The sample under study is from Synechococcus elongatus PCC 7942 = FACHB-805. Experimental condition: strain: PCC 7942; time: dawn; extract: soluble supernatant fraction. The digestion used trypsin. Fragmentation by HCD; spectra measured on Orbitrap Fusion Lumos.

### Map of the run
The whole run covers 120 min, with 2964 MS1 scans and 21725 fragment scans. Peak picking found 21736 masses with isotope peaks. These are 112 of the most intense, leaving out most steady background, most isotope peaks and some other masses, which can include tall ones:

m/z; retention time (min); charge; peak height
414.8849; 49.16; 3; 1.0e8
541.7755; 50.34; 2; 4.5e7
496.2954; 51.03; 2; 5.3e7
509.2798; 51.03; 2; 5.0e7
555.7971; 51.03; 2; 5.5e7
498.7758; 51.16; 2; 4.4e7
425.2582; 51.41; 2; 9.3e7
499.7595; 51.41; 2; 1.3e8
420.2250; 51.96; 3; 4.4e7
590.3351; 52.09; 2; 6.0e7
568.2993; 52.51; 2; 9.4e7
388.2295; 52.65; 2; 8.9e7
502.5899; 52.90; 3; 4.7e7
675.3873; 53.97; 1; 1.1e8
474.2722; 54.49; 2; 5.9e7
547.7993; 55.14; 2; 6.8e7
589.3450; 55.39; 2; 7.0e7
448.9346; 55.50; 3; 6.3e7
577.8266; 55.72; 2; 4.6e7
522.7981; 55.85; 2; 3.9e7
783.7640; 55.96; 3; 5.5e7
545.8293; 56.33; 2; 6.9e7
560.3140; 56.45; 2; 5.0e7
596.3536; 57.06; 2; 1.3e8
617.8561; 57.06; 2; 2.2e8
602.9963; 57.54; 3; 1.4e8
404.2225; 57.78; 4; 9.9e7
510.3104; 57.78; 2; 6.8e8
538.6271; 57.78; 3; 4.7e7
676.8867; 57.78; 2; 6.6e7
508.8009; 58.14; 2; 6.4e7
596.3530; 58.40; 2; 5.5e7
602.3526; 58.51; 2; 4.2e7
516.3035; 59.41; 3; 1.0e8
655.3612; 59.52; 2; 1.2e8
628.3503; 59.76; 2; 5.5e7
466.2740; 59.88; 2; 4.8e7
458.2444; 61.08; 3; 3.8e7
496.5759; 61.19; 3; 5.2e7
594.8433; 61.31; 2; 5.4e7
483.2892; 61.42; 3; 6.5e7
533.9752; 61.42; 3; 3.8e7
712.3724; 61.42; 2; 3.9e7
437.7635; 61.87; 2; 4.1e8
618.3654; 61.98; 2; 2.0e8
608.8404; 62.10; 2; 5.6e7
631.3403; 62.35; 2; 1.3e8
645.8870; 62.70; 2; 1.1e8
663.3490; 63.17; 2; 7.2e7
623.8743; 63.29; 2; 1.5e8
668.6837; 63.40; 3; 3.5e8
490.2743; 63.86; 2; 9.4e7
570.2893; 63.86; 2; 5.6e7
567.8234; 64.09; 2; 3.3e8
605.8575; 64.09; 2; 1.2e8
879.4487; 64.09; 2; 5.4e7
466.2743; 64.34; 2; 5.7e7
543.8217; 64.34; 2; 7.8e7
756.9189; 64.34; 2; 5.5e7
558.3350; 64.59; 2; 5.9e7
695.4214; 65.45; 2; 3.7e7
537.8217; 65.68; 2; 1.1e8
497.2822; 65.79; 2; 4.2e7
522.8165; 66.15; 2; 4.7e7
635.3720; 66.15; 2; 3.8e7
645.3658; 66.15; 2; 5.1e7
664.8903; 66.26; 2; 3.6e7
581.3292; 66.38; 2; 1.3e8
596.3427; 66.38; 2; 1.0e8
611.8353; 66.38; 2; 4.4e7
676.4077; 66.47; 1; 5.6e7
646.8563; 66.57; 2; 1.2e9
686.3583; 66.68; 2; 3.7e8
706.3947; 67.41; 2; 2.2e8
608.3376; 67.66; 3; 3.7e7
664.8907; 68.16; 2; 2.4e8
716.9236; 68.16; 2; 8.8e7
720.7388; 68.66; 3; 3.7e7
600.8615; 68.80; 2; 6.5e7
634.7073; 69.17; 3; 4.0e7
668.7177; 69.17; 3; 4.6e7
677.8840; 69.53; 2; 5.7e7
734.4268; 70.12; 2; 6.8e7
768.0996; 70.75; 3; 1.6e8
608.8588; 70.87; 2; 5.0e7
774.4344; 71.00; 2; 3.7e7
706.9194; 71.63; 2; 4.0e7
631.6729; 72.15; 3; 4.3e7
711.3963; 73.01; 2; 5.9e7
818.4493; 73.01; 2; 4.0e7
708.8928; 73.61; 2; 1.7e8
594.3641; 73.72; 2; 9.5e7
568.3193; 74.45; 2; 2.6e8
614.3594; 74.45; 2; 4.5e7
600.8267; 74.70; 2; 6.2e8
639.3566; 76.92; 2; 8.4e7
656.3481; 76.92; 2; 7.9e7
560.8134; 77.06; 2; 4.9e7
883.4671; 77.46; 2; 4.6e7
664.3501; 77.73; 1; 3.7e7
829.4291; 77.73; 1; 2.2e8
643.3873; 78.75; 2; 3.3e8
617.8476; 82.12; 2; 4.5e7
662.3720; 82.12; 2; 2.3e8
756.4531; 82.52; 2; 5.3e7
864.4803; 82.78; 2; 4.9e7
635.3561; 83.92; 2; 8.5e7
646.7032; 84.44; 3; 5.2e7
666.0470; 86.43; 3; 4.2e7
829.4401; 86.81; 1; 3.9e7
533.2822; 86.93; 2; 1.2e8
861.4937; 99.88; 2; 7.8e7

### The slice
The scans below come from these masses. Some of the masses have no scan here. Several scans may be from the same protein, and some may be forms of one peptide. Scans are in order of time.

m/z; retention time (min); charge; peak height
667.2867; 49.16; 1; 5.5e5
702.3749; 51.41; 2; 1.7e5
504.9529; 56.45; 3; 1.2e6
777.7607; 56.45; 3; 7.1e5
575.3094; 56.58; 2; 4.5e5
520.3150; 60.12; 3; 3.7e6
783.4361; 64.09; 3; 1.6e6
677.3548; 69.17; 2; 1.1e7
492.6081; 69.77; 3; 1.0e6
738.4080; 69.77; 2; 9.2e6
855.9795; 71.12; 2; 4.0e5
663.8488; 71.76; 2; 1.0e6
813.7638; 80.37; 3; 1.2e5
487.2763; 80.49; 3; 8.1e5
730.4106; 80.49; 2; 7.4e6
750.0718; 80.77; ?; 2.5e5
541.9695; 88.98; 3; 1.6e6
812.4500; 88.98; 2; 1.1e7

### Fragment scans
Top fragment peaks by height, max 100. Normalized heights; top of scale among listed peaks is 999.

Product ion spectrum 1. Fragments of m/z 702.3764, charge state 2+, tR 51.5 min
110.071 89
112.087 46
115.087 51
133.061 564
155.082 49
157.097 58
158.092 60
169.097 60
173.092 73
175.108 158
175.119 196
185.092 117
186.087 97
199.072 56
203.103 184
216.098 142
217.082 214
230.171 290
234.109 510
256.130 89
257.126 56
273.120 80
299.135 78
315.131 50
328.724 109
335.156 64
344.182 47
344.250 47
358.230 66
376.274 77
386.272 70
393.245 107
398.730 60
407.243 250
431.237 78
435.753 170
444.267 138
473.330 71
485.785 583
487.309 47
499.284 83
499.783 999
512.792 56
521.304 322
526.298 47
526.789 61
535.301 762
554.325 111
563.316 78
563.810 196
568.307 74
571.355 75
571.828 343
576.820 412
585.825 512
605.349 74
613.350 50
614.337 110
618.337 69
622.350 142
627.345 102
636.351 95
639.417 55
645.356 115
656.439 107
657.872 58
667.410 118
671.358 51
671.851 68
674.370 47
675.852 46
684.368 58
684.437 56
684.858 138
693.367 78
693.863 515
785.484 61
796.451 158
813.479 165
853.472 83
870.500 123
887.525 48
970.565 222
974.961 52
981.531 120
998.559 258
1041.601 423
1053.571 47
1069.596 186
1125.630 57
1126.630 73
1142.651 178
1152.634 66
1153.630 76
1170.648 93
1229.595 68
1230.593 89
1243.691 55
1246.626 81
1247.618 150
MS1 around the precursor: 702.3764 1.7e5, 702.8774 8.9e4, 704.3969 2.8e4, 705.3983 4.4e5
Peak assignments: 133.061: y1 +N | 234.109: y2 +T | 335.156: y3 +T | 386.272: b1 +[TMT6plex]-R | 571.355: b3 +GQ | 684.437: b4 +I | 813.479: b5 +E | 407.243: b5^2 | 870.500: b6 +G | 435.753: b6^2 | 998.559: b7 +Q | 499.783: b7^2 | 1069.596: b8 +A | 535.301: b8^2 | 1170.648: b9 +T | 585.825: b9^2 | 636.351: b10^2 +T | 216.098: y2-H2O | 217.082: y2-NH3 | 554.325: b3-NH3 | 667.410: b4-NH3 | 796.451: b5-NH3 | 398.730: b5-NH3^2 | 853.472: b6-NH3 | 981.531: b7-NH3 | 526.298: b8-H2O^2 | 526.789: b8-NH3^2 | 1152.634: b9-H2O | 576.820: b9-H2O^2 | 627.345: b10-H2O^2 | 656.439: a4 | 785.484: a5 | 970.565: a7 | 1041.601: a8 | 1142.651: a9 | 693.367: precursor-H2O^2 | 693.863: precursor-NH3^2 | 155.082: AT-H2O internal | 158.092: GQ-CO internal | 173.092: AT internal | 175.108: TT-CO internal | 185.092: TT-H2O internal | 186.087: GQ internal | 203.103: TT internal | 257.126: GQA internal | 315.131: EGQ internal | 112.087: imm R-NH3 | 230.171: tag ion | 1153.630: b9-H2O 13C
Peptide matches:
- [TMT6plex]-RGQIEGQATTN	high, 99%
From: Elongation factor G (fusA, Q31PV4)

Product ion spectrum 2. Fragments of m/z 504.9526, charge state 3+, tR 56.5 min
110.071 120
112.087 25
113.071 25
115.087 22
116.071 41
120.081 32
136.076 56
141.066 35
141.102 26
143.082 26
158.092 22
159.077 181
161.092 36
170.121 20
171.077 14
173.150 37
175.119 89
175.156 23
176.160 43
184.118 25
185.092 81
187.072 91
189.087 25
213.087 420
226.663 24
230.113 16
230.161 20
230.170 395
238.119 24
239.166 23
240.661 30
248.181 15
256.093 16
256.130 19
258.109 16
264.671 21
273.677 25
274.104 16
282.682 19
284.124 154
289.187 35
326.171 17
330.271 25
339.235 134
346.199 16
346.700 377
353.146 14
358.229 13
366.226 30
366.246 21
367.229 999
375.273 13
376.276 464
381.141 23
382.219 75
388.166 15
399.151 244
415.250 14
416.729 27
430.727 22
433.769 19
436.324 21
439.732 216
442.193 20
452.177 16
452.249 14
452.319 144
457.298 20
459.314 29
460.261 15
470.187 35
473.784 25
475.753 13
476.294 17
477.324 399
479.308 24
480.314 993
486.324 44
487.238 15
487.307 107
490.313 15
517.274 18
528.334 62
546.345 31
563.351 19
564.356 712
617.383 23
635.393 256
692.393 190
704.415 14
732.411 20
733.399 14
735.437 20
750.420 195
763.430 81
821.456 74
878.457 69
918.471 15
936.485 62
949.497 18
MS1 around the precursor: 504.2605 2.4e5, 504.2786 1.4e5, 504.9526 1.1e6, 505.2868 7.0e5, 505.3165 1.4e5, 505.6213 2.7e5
Peak assignments: 376.276: y1 +K[TMT6plex] | 477.324: y2 +T | 239.166: y2^2 | 564.356: y3 +S | 282.682: y3^2 | 635.393: y4 +A | 750.420: y5 +N[Deamidated] | 821.456: y6 +A | 936.485: y7 +D | 517.274: y8^2 +P | 367.229: b1 +[TMT6plex]-H | 184.118: b1^2 | 480.314: b2 +I | 240.661: b2^2 | 289.187: b3^2 +P | 692.393: b4 +D | 346.700: b4^2 | 763.430: b5 +A | 382.219: b5^2 | 878.457: b6 +N[Deamidated] | 439.732: b6^2 | 949.497: b7 +A | 459.314: y2-H2O | 230.161: y2-H2O^2 | 546.345: y3-H2O | 273.677: y3-H2O^2 | 617.383: y4-H2O | 732.411: y5-H2O | 733.399: y5-NH3 | 918.471: y7-H2O | 430.727: b6-H2O^2 | 339.235: a1 | 452.319: a2 | 735.437: a5 | 141.066: AS-H2O internal | 159.077: AS internal | 161.092: ST-CO internal | 171.077: ST-H2O internal | 185.092: PD-CO internal | 187.072: DA internal | 189.087: ST internal | 213.087: PD internal | 256.093: N[Deamidated]AS-H2O internal | 258.109: AN[Deamidated]A internal | 274.104: N[Deamidated]AS internal | 284.124: PDA internal | 326.171: IPD internal | 399.151: PDAN[Deamidated] internal | 470.187: PDAN[Deamidated]A internal | 110.071: imm H | 230.170: tag ion
Peptide matches:
- [TMT6plex]-HIPDAN[Deamidated]ASTK[TMT6plex]	high, 99%
From: D-3-phosphoglycerate dehydrogenase (Synpcc7942_1501, Q31N38)

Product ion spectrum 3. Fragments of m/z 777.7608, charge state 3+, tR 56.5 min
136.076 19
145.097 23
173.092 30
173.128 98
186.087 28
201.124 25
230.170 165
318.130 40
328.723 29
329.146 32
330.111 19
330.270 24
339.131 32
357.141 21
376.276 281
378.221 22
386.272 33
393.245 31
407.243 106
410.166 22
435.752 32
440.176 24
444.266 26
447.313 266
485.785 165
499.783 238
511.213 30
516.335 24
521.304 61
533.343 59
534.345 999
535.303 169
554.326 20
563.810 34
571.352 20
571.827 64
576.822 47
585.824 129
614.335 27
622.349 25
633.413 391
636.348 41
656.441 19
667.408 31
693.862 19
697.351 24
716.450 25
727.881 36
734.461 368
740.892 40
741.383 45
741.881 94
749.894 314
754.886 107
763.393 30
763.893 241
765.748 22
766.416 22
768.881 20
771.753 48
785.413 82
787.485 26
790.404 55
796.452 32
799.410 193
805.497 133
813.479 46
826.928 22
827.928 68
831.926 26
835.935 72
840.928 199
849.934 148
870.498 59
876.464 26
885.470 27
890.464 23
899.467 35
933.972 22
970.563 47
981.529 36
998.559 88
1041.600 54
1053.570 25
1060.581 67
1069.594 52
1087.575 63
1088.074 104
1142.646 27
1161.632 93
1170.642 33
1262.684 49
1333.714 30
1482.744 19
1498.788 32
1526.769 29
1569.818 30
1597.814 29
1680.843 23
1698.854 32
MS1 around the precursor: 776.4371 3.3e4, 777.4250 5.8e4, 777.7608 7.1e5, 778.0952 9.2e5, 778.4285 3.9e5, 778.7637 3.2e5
Relative to scan 1, the neutral mass is about 927.52 Da heavier. The peaks in common include scan 1's b6^2, b7, b7^2, b8, b8^2, b9, b9^2 and b10^2. Shifted by that mass: scan 1's y1 to 1060.581 (y9 here), y2 to 1161.632 (y10 here), y3 to 1262.684 (y11 here).
Peak assignments: 376.276: y1 +K[TMT6plex] | 447.313: y2 +A | 534.345: y3 +S | 633.413: y4 +V | 734.461: y5 +T | 805.497: y6 +A | 1060.581: y9 +N[Ammonia-loss]GT | 1161.632: y10 +T | 1262.684: y11 +T | 1333.714: y12 +A | 386.272: b1 +[TMT6plex]-R | 571.352: b3 +GQ | 813.479: b5 +IE | 407.243: b5^2 | 870.498: b6 +G | 435.752: b6^2 | 998.559: b7 +Q | 499.783: b7^2 | 1069.594: b8 +A | 535.303: b8^2 | 1170.642: b9 +T | 585.824: b9^2 | 636.348: b10^2 +T | 1526.769: b13 +N[Ammonia-loss]GT | 763.893: b13^2 | 1597.814: b14 +A | 799.410: b14^2 | 1698.854: b15 +T | 849.934: b15^2 | 899.467: b16^2 +V | 516.335: y3-H2O | 716.450: y5-H2O | 787.485: y6-H2O | 554.326: b3-NH3 | 667.408: b4-NH3 | 796.452: b5-NH3 | 981.529: b7-NH3 | 576.822: b9-H2O^2 | 754.886: b13-H2O^2 | 790.404: b14-H2O^2 | 1680.843: b15-H2O | 840.928: b15-H2O^2 | 890.464: b16-H2O^2 | 933.972: b17-H2O^2 | 970.563: a7 | 1041.600: a8 | 1142.646: a9 | 1498.788: a13 | 1569.818: a14 | 771.753: precursor-H2O^3 | 145.097: AT-CO internal | 173.092: AT internal | 173.128: TV-CO internal | 186.087: GQ internal | 201.124: TV internal | 357.141: TTN[Ammonia-loss]G internal | 230.170: tag ion
Peptide matches:
- [TMT6plex]-RGQIEGQATTN[Ammonia-loss]GTATVSAK[TMT6plex]	medium, 70%
- something else	very low, 30%
From: Elongation factor G (fusA, Q31PV4), if the peptide is right

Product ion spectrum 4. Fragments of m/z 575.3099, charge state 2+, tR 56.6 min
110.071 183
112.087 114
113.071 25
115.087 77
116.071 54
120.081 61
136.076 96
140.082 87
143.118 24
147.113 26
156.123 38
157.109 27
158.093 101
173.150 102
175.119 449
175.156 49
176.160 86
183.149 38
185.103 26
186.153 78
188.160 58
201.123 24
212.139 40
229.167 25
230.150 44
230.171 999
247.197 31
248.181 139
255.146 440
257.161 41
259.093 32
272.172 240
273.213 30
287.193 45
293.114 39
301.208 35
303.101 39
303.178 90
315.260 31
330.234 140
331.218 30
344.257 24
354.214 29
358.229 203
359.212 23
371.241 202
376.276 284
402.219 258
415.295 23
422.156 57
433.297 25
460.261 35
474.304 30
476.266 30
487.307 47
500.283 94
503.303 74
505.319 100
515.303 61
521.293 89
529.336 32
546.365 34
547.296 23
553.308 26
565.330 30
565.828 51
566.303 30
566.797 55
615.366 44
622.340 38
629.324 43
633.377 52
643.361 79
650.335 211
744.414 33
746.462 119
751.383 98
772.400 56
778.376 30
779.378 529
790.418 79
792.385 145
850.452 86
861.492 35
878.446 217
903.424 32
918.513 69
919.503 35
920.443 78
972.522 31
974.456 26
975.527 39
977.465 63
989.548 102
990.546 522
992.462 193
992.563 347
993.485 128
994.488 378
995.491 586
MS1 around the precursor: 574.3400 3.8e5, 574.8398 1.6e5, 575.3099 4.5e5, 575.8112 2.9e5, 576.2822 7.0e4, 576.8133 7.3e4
Peak assignments: 175.119: y1 +R | 272.172: y2 +P | 371.241: y3 +V | 500.283: y4 +E | 629.324: y5 +E | 792.385: y6 +Y | 358.229: b1 +[TMT6plex]-Q | 521.293: b2 +Y | 650.335: b3 +E | 779.378: b4 +E | 878.446: b5 +V | 157.109: y1-H2O | 158.093: y1-NH3 | 255.146: y2-NH3 | 354.214: y3-NH3 | 330.234: a1 | 622.340: a3 | 751.383: a4 | 850.452: a5 | 566.303: precursor-H2O^2 | 566.797: precursor-NH3^2 | 422.156: YEE internal | 112.087: imm R-NH3 | 136.076: imm Y | 230.171: tag ion
Peptide matches:
- [TMT6plex]-QYEEVPR	high, 99%
From: Elongation factor G (fusA, Q31PV4)

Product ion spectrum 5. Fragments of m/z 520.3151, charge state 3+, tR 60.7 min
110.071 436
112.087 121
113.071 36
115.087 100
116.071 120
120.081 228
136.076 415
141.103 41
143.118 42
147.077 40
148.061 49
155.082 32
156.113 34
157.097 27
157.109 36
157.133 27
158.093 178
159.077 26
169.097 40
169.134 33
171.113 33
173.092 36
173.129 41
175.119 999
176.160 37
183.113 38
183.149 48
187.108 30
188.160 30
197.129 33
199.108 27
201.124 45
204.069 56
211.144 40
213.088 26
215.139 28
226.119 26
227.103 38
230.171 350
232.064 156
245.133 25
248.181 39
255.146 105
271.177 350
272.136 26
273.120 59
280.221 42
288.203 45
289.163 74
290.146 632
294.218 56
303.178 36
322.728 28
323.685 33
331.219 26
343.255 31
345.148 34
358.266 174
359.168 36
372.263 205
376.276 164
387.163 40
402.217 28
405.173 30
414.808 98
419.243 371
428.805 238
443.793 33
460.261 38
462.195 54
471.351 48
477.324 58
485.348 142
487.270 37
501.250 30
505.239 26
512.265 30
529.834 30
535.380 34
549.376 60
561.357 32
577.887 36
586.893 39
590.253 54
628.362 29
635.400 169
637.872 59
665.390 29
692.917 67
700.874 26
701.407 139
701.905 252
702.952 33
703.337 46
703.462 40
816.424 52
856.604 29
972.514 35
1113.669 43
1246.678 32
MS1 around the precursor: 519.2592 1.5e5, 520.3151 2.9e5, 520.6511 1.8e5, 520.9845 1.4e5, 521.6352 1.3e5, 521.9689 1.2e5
Peak assignments: 175.119: y1 +R | 290.146: y2 +D | 405.173: y3 +N[Deamidated] | 462.195: y4 +G | 590.253: y5 +Q | 703.337: y6 +I | 816.424: y7 +L | 972.514: y9 +GV | 294.218: b1^2 +[TMT6plex]-K[TMT6plex] | 322.728: b2^2 +G | 372.263: b3^2 +V | 856.604: b4 +L | 428.805: b4^2 | 485.348: b5^2 +I | 549.376: b6^2 +Q | 577.887: b7^2 +G | 635.400: b8^2 +N[Deamidated] | 692.917: b9^2 +D | 157.109: y1-H2O | 158.093: y1-NH3 | 272.136: y2-H2O | 273.120: y2-NH3 | 387.163: y3-H2O | 112.087: imm R-NH3 | 230.171: tag ion
Peptide matches:
- [TMT6plex]-K[TMT6plex]GVLIQGN[Deamidated]DR	high, 99%
From: Elongation factor G (fusA, Q31PV4)

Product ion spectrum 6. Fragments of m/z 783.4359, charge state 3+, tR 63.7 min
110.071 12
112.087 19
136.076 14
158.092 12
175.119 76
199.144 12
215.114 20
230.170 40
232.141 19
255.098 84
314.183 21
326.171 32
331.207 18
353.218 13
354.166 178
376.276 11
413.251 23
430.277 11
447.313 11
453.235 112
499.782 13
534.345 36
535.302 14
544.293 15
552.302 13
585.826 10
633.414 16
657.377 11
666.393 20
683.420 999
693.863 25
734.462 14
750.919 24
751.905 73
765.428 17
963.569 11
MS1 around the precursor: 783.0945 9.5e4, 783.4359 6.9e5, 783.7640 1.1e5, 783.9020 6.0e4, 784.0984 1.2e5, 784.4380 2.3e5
Against scan 1, this peptide measures about 944.55 Da heavier. Shared peaks include scan 1's b7^2, b8^2 and b9^2.
Peak assignments: 376.276: y1 +K[TMT6plex] | 447.313: y2 +A | 534.345: y3 +S | 633.414: y4 +V | 734.462: y5 +T | 963.569: y8 +GTA | 499.782: b7^2 | 535.302: b8^2 +A | 585.826: b9^2 +T | 112.087: imm R-NH3 | 230.170: tag ion
Peptide matches:
- [TMT6plex]-RGQIEGQATTNGTATVSAK[TMT6plex]	fairly high, 90%
From: Elongation factor G (fusA, Q31PV4)

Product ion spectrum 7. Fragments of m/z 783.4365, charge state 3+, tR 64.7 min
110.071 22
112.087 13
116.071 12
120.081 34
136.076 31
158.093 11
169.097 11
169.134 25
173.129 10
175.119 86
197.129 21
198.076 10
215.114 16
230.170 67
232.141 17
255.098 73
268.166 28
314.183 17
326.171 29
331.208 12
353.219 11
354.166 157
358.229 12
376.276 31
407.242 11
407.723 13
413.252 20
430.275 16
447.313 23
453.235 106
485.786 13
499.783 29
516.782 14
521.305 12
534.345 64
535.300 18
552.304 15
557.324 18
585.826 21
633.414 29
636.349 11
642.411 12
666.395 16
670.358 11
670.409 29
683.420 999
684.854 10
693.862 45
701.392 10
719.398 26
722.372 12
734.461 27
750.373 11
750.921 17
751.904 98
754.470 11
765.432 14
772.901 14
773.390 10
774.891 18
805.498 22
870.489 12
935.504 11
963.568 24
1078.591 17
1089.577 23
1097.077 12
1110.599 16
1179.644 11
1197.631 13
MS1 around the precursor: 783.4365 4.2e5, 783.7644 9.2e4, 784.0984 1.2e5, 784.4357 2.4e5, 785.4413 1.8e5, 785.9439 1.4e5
The same precursor as scan 6. The peaks in common include scan 6's b8^2, b9^2, y1, y2, y3, y4, y5 and y8.
Peak assignments: 376.276: y1 +K[TMT6plex] | 447.313: y2 +A | 534.345: y3 +S | 633.414: y4 +V | 734.461: y5 +T | 805.498: y6 +A | 963.568: y8 +GT | 407.242: b5^2 | 499.783: b7^2 +GQ | 535.300: b8^2 +A | 585.826: b9^2 +T | 636.349: b10^2 +T | 684.854: b11-NH3^2 | 112.087: imm R-NH3 | 230.170: tag ion
Peptide matches:
- [TMT6plex]-RGQIEGQATTNGTATVSAK[TMT6plex]	fairly high, 90%
From: Elongation factor G (fusA, Q31PV4)

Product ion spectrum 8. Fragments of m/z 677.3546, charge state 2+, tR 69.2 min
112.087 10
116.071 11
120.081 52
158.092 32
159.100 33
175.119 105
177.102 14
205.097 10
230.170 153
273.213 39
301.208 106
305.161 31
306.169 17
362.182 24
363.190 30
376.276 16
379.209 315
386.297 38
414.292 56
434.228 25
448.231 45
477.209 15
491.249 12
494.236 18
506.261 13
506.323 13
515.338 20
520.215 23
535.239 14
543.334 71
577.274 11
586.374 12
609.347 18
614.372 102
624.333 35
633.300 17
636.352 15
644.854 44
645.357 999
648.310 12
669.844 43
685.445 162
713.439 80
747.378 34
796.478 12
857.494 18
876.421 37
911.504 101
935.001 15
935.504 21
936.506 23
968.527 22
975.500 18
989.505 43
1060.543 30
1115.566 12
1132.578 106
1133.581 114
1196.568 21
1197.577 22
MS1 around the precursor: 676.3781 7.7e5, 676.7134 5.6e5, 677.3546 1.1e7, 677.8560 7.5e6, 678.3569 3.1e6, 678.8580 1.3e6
Peak assignments: 175.119: y1 +R | 379.209: y3 +GF | 494.236: y4 +D | 301.208: b1 +[TMT6plex]-A | 414.292: b2 +I | 543.334: b3 +E | 614.372: b4 +A | 713.439: b5 +V | 975.500: b7 +M[Oxidation]D | 158.092: y1-NH3 | 305.161: y2-NH3 | 362.182: y3-NH3 | 477.209: y4-NH3 | 577.274: y5-CH4SO | 747.378: y7-CH4SO | 876.421: y8-CH4SO | 989.505: y9-CH4SO | 796.478: b6-CH4SO | 911.504: b7-CH4SO | 968.527: b8-CH4SO | 273.213: a1 | 386.297: a2 | 515.338: a3 | 586.374: a4 | 685.445: a5 | 645.357: precursor-CH4SO^2 | 112.087: imm R-NH3 | 120.081: imm F | 230.170: tag ion
Peptide matches:
- [TMT6plex]-AIEAVM[Oxidation]DGFR	high, 99%
From: Adenosylhomocysteinase (ahcY, Q31QL9)

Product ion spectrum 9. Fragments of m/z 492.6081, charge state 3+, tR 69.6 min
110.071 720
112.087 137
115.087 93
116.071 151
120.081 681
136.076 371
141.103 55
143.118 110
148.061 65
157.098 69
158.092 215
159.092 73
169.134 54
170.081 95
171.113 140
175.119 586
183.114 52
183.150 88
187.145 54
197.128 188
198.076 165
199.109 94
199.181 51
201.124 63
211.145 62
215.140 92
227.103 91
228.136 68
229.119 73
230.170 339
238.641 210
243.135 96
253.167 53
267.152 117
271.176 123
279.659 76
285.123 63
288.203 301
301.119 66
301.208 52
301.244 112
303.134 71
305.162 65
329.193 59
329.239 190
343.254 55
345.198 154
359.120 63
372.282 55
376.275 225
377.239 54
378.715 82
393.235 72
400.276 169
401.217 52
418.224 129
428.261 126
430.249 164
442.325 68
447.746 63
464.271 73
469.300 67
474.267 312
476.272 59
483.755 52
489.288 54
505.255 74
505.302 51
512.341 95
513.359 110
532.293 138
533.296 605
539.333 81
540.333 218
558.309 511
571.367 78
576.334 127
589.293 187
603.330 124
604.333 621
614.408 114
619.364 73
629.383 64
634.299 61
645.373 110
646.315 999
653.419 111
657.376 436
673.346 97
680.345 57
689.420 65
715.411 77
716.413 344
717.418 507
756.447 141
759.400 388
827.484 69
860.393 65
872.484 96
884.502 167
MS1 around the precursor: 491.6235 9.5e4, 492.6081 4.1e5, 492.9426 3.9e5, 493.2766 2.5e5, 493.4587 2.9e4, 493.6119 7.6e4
Peak assignments: 175.119: y1 +R | 288.203: y2 +I | 474.267: y4 +GE | 589.293: y5 +D | 646.315: y6 +G | 759.400: y7 +L | 872.484: y8 +L | 329.239: b1 +[TMT6plex]-V | 476.272: b2 +M[Oxidation] | 533.296: b3 +G | 604.333: b4 +A | 717.418: b5 +L | 158.092: y1-NH3 | 271.176: y2-NH3 | 469.300: b3-CH4SO | 540.333: b4-CH4SO | 653.419: b5-CH4SO | 301.244: a1 | 505.302: a3 | 576.334: a4 | 689.420: a5 | 359.120: GDGE internal | 112.087: imm R-NH3 | 230.170: tag ion
Peptide matches:
- [TMT6plex]-VM[Oxidation]GALLGDGEIR	high, 99%
From: D-3-phosphoglycerate dehydrogenase (Synpcc7942_1501, Q31N38)

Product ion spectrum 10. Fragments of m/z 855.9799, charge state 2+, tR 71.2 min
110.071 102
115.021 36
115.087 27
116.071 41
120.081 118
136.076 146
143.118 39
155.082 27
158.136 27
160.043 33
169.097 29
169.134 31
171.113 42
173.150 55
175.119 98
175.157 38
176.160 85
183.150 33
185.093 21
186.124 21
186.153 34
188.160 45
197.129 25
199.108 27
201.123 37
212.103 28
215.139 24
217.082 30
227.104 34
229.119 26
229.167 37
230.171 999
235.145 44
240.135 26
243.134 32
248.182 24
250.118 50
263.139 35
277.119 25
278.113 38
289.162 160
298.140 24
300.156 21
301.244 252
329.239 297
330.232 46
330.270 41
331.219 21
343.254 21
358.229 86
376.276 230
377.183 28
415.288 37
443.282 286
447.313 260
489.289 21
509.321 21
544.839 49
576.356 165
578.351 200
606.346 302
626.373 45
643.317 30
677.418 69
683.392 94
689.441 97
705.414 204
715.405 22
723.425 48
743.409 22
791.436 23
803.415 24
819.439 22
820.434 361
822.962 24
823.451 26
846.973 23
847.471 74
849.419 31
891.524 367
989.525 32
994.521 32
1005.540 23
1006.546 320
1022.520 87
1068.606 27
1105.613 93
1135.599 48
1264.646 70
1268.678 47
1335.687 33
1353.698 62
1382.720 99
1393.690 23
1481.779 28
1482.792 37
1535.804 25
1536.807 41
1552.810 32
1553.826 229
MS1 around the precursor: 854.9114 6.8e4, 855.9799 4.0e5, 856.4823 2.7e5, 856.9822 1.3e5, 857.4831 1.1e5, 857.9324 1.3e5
Peak assignments: 376.276: y1 +K[TMT6plex] | 447.313: y2 +A | 576.356: y3 +E | 689.441: y4 +I | 891.524: y6 +AM | 1006.546: y7 +N[Deamidated] | 1105.613: y8 +V | 1268.678: y9 +Y | 1382.720: y10 +N | 329.239: b1 +[TMT6plex]-V | 443.282: b2 +N | 606.346: b3 +Y | 705.414: b4 +V | 820.434: b5 +N[Deamidated] | 1022.520: b7 +AM | 1135.599: b8 +I | 1264.646: b9 +E | 1335.687: b10 +A | 989.525: y7-NH3 | 803.415: b5-NH3 | 301.244: a1 | 415.288: a2 | 578.351: a3 | 677.418: a4 | 994.521: a7 | 846.973: precursor-H2O^2 | 847.471: precursor-NH3^2 | 215.139: IE-CO internal | 235.145: YV-CO internal | 243.134: IE internal | 250.118: NY-CO internal | 263.139: YV internal | 278.113: NY internal | 377.183: NYV internal | 136.076: imm Y | 230.171: tag ion
Peptide matches:
- [TMT6plex]-VNYVN[Deamidated]AMIEAK[TMT6plex]	high, 99%
From: D-3-phosphoglycerate dehydrogenase (Synpcc7942_1501, Q31N38)

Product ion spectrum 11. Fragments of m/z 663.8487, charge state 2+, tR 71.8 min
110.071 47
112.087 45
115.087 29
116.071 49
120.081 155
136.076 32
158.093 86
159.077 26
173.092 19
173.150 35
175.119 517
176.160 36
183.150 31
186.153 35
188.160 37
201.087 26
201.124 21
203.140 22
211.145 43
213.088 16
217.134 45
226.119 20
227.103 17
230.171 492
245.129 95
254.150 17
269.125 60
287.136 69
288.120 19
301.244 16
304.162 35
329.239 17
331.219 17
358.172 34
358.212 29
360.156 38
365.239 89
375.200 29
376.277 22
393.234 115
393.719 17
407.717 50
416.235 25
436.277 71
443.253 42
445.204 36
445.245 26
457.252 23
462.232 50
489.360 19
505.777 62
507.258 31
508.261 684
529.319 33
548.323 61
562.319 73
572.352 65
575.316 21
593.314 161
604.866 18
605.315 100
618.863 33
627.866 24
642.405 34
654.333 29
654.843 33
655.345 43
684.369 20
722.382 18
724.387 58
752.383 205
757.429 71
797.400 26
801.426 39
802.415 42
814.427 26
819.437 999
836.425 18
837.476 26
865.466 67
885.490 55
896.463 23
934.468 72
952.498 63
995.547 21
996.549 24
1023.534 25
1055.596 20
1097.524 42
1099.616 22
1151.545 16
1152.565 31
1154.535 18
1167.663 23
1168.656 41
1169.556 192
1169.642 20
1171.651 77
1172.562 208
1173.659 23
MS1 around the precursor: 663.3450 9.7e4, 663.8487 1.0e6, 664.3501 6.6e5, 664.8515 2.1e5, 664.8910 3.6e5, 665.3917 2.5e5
Peak assignments: 175.119: y1 +R | 304.162: y2 +E | 375.200: y3 +A | 462.232: y4 +S | 575.316: y5 +I | 722.382: y6 +F | 819.437: y7 +P | 934.468: y8 +D | 393.234: b1 +[TMT6plex]-Y | 508.261: b2 +D | 605.315: b3 +P | 752.383: b4 +F | 865.466: b5 +I | 952.498: b6 +S | 1023.534: b7 +A | 158.093: y1-NH3 | 287.136: y2-NH3 | 358.172: y3-NH3 | 445.204: y4-NH3 | 801.426: y7-H2O | 802.415: y7-NH3 | 365.239: a1 | 724.387: a4 | 837.476: a5 | 995.547: a7 | 654.843: precursor-H2O^2 | 159.077: SA internal | 173.092: AE-CO internal | 201.087: AE internal | 201.124: IS internal | 213.088: DP internal | 217.134: PF-CO internal | 245.129: PF internal | 288.120: SAE internal | 358.212: PFI internal | 360.156: DPF internal | 445.245: PFIS internal | 112.087: imm R-NH3 | 120.081: imm F | 136.076: imm Y | 230.171: tag ion | 655.345: precursor-H2O^2 13C | 996.549: a7 13C
Peptide matches:
- [TMT6plex]-YDPFISAER	high, 99%
From: D-3-phosphoglycerate dehydrogenase (Synpcc7942_1501, Q31N38)

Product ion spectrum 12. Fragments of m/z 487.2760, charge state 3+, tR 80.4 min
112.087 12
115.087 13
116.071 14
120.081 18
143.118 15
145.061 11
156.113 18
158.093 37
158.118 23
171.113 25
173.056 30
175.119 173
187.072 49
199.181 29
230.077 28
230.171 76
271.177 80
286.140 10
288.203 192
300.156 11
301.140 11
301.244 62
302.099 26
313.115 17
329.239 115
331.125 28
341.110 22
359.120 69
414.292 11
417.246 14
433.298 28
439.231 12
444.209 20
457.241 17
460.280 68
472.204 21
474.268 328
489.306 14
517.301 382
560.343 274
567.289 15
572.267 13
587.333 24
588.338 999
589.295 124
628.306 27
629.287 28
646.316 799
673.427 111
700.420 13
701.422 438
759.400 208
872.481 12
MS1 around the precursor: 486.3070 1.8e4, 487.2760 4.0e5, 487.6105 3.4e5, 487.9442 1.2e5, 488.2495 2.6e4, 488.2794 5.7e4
Compared with scan 9, this peptide measures about 16.00 Da lighter. Shared peaks include that scan's b1, y1, y2, y4, y5, y6, y7 and y8. Moved by the same mass: scan 9's b2 to 460.280, b3 to 517.301, b4 to 588.338, b5 to 701.422.
Peak assignments: 175.119: y1 +R | 288.203: y2 +I | 417.246: y3 +E | 474.268: y4 +G | 589.295: y5 +D | 646.316: y6 +G | 759.400: y7 +L | 872.481: y8 +L | 329.239: b1 +[TMT6plex]-V | 460.280: b2 +M | 517.301: b3 +G | 588.338: b4 +A | 701.422: b5 +L | 158.093: y1-NH3 | 271.177: y2-NH3 | 457.241: y4-NH3 | 572.267: y5-NH3 | 628.306: y6-H2O | 629.287: y6-NH3 | 301.244: a1 | 489.306: a3 | 560.343: a4 | 673.427: a5 | 143.118: LG-CO internal | 145.061: GD-CO internal | 171.113: LG internal | 173.056: GD internal | 187.072: GE internal | 230.077: GDG internal | 286.140: LGD internal | 300.156: GEI internal | 302.099: DGE internal | 359.120: GDGE internal | 112.087: imm R-NH3 | 230.171: tag ion
Peptide matches:
- [TMT6plex]-VMGALLGDGEIR	high, 99%
From: D-3-phosphoglycerate dehydrogenase (Synpcc7942_1501, Q31N38)

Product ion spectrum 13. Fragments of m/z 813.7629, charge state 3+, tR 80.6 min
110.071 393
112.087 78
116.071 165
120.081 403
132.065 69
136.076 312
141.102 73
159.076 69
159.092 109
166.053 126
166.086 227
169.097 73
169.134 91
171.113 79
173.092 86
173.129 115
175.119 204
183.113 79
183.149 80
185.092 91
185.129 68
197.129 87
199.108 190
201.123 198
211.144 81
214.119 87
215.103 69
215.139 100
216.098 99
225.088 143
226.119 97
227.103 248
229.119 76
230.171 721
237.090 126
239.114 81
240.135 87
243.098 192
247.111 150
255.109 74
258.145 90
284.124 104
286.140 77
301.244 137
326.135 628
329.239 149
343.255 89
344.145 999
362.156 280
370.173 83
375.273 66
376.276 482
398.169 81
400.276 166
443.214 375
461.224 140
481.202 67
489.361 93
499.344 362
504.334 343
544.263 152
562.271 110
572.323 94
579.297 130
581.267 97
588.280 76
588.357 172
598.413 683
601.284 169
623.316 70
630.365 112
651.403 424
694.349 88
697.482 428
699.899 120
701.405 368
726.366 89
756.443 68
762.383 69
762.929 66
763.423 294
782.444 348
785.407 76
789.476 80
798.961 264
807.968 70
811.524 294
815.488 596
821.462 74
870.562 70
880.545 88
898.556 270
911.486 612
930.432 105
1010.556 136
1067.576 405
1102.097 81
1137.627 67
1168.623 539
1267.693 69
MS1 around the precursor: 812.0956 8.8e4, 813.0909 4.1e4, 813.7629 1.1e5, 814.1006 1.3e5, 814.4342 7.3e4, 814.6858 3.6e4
Peak assignments: 166.053: y1 +M[Oxidation] | 237.090: y2 +A | 588.280: y5 +HTL | 930.432: y9 | 400.276: b2 +[TMT6plex]-GI | 499.344: b3 +V | 598.413: b4 +V | 697.482: b5 +V | 811.524: b6 +N | 898.556: b7 +S | 1102.097: b20^2 | 1137.627: b21^2 +A | 173.092: y2-CH4SO | 880.545: b7-H2O | 870.562: a7 | 110.071: imm H | 230.171: tag ion
Peptide matches:
- [TMT6plex]-GIVVVNSPEGNTIAAAEHTLAM[Oxidation]	fairly high, 90%
From: D-3-phosphoglycerate dehydrogenase (Synpcc7942_1501, Q31N38)

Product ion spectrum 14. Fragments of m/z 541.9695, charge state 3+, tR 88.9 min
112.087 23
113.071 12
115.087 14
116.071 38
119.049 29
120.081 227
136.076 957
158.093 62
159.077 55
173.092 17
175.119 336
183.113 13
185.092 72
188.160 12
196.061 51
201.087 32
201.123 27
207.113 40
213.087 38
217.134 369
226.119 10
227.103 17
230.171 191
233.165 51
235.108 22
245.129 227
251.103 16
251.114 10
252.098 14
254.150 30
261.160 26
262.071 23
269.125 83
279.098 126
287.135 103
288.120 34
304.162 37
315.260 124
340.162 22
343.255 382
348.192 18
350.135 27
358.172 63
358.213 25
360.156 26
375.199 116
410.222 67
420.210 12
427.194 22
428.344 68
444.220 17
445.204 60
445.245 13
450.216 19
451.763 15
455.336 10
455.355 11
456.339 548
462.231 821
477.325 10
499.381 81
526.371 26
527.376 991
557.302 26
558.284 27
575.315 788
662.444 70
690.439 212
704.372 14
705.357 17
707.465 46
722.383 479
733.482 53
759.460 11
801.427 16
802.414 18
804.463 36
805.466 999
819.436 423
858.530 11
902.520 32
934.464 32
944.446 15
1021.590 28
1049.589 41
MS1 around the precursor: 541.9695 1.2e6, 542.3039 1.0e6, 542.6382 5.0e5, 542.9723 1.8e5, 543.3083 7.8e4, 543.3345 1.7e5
Against scan 11, this peptide measures about 297.20 Da heavier. Recurring here: that scan's y1, y2, y3, y4, y5, y6, y7 and y8. Shifted by that mass: that scan's b1 to 690.439 (b4 here), b2 to 805.466 (b5 here), b3 to 902.520 (b6 here), b4 to 1049.589 (b7 here).
Peak assignments: 175.119: y1 +R | 304.162: y2 +E | 375.199: y3 +A | 462.231: y4 +S | 575.315: y5 +I | 722.383: y6 +F | 819.436: y7 +P | 410.222: y7^2 | 934.464: y8 +D | 343.255: b1 +[TMT6plex]-L | 456.339: b2 +L | 527.376: b3 +A | 690.439: b4 +Y | 805.466: b5 +D | 902.520: b6 +P | 1049.589: b7 +F | 158.093: y1-NH3 | 287.135: y2-NH3 | 358.172: y3-NH3 | 444.220: y4-H2O | 445.204: y4-NH3 | 557.302: y5-H2O | 558.284: y5-NH3 | 704.372: y6-H2O | 705.357: y6-NH3 | 801.427: y7-H2O | 802.414: y7-NH3 | 315.260: a1 | 428.344: a2 | 499.381: a3 | 662.444: a4 | 1021.590: a7 | 159.077: SA internal | 173.092: AE-CO internal | 183.113: IS-H2O internal | 185.092: DP-CO internal | 201.087: AE internal | 201.123: IS internal | 207.113: AY-CO internal | 213.087: DP internal | 217.134: PF-CO internal | 233.165: FI-CO internal | 235.108: AY internal | 245.129: PF internal | 251.103: YD-CO internal | 261.160: FI internal | 279.098: YD internal | 288.120: SAE internal | 348.192: LAY internal | 350.135: AYD internal | 358.213: PFI internal | 360.156: DPF internal | 445.245: PFIS internal | 112.087: imm R-NH3 | 120.081: imm F | 136.076: imm Y | 230.171: tag ion
Peptide matches:
- [TMT6plex]-LLAYDPFISAER	high, 99%
From: D-3-phosphoglycerate dehydrogenase (Synpcc7942_1501, Q31N38)

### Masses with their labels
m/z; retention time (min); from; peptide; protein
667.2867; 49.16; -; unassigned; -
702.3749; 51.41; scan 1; [TMT6plex]-RGQIEGQATTN; fusA
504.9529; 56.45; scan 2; [TMT6plex]-HIPDAN[Deamidated]ASTK[TMT6plex]; D-3-phosphoglycerate dehydrogenase (Q31N38)
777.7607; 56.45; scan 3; [TMT6plex]-RGQIEGQATTN[Ammonia-loss]GTATVSAK[TMT6plex] (uncertain); fusA, if the peptide is right
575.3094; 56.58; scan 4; [TMT6plex]-QYEEVPR; fusA
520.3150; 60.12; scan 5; [TMT6plex]-K[TMT6plex]GVLIQGN[Deamidated]DR; fusA
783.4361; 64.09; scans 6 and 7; [TMT6plex]-RGQIEGQATTNGTATVSAK[TMT6plex]; fusA
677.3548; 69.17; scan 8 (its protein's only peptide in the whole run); [TMT6plex]-AIEAVM[Oxidation]DGFR; ahcY (rests on one peptide)
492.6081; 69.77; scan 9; [TMT6plex]-VM[Oxidation]GALLGDGEIR; D-3-phosphoglycerate dehydrogenase (Q31N38)
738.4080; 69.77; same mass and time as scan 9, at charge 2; [TMT6plex]-VM[Oxidation]GALLGDGEIR; D-3-phosphoglycerate dehydrogenase (Q31N38)
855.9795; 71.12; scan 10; [TMT6plex]-VNYVN[Deamidated]AMIEAK[TMT6plex]; D-3-phosphoglycerate dehydrogenase (Q31N38)
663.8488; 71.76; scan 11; [TMT6plex]-YDPFISAER; D-3-phosphoglycerate dehydrogenase (Q31N38)
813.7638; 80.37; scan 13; [TMT6plex]-GIVVVNSPEGNTIAAAEHTLAM[Oxidation]; D-3-phosphoglycerate dehydrogenase (Q31N38)
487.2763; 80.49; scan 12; [TMT6plex]-VMGALLGDGEIR; D-3-phosphoglycerate dehydrogenase (Q31N38)
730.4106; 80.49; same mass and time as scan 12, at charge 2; [TMT6plex]-VMGALLGDGEIR; D-3-phosphoglycerate dehydrogenase (Q31N38)
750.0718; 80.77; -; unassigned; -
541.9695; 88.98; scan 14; [TMT6plex]-LLAYDPFISAER; D-3-phosphoglycerate dehydrogenase (Q31N38)
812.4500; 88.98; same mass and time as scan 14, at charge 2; [TMT6plex]-LLAYDPFISAER; D-3-phosphoglycerate dehydrogenase (Q31N38)

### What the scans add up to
- Scans 1, 4, 5, 6 and 7: 4 peptides of Elongation factor G (fusA, Q31PV4). These scans cover residues 246-255, 627-645 and 674-680 of its 694 residues. Scan 3 may belong here too.
- Scans 2, 9, 10, 11, 12, 13 and 14: 6 peptides of D-3-phosphoglycerate dehydrogenase (Synpcc7942_1501, Q31N38). These scans cover residues 103-124, 131-140, 182-193, 400-410 and 446-457 of its 546 residues.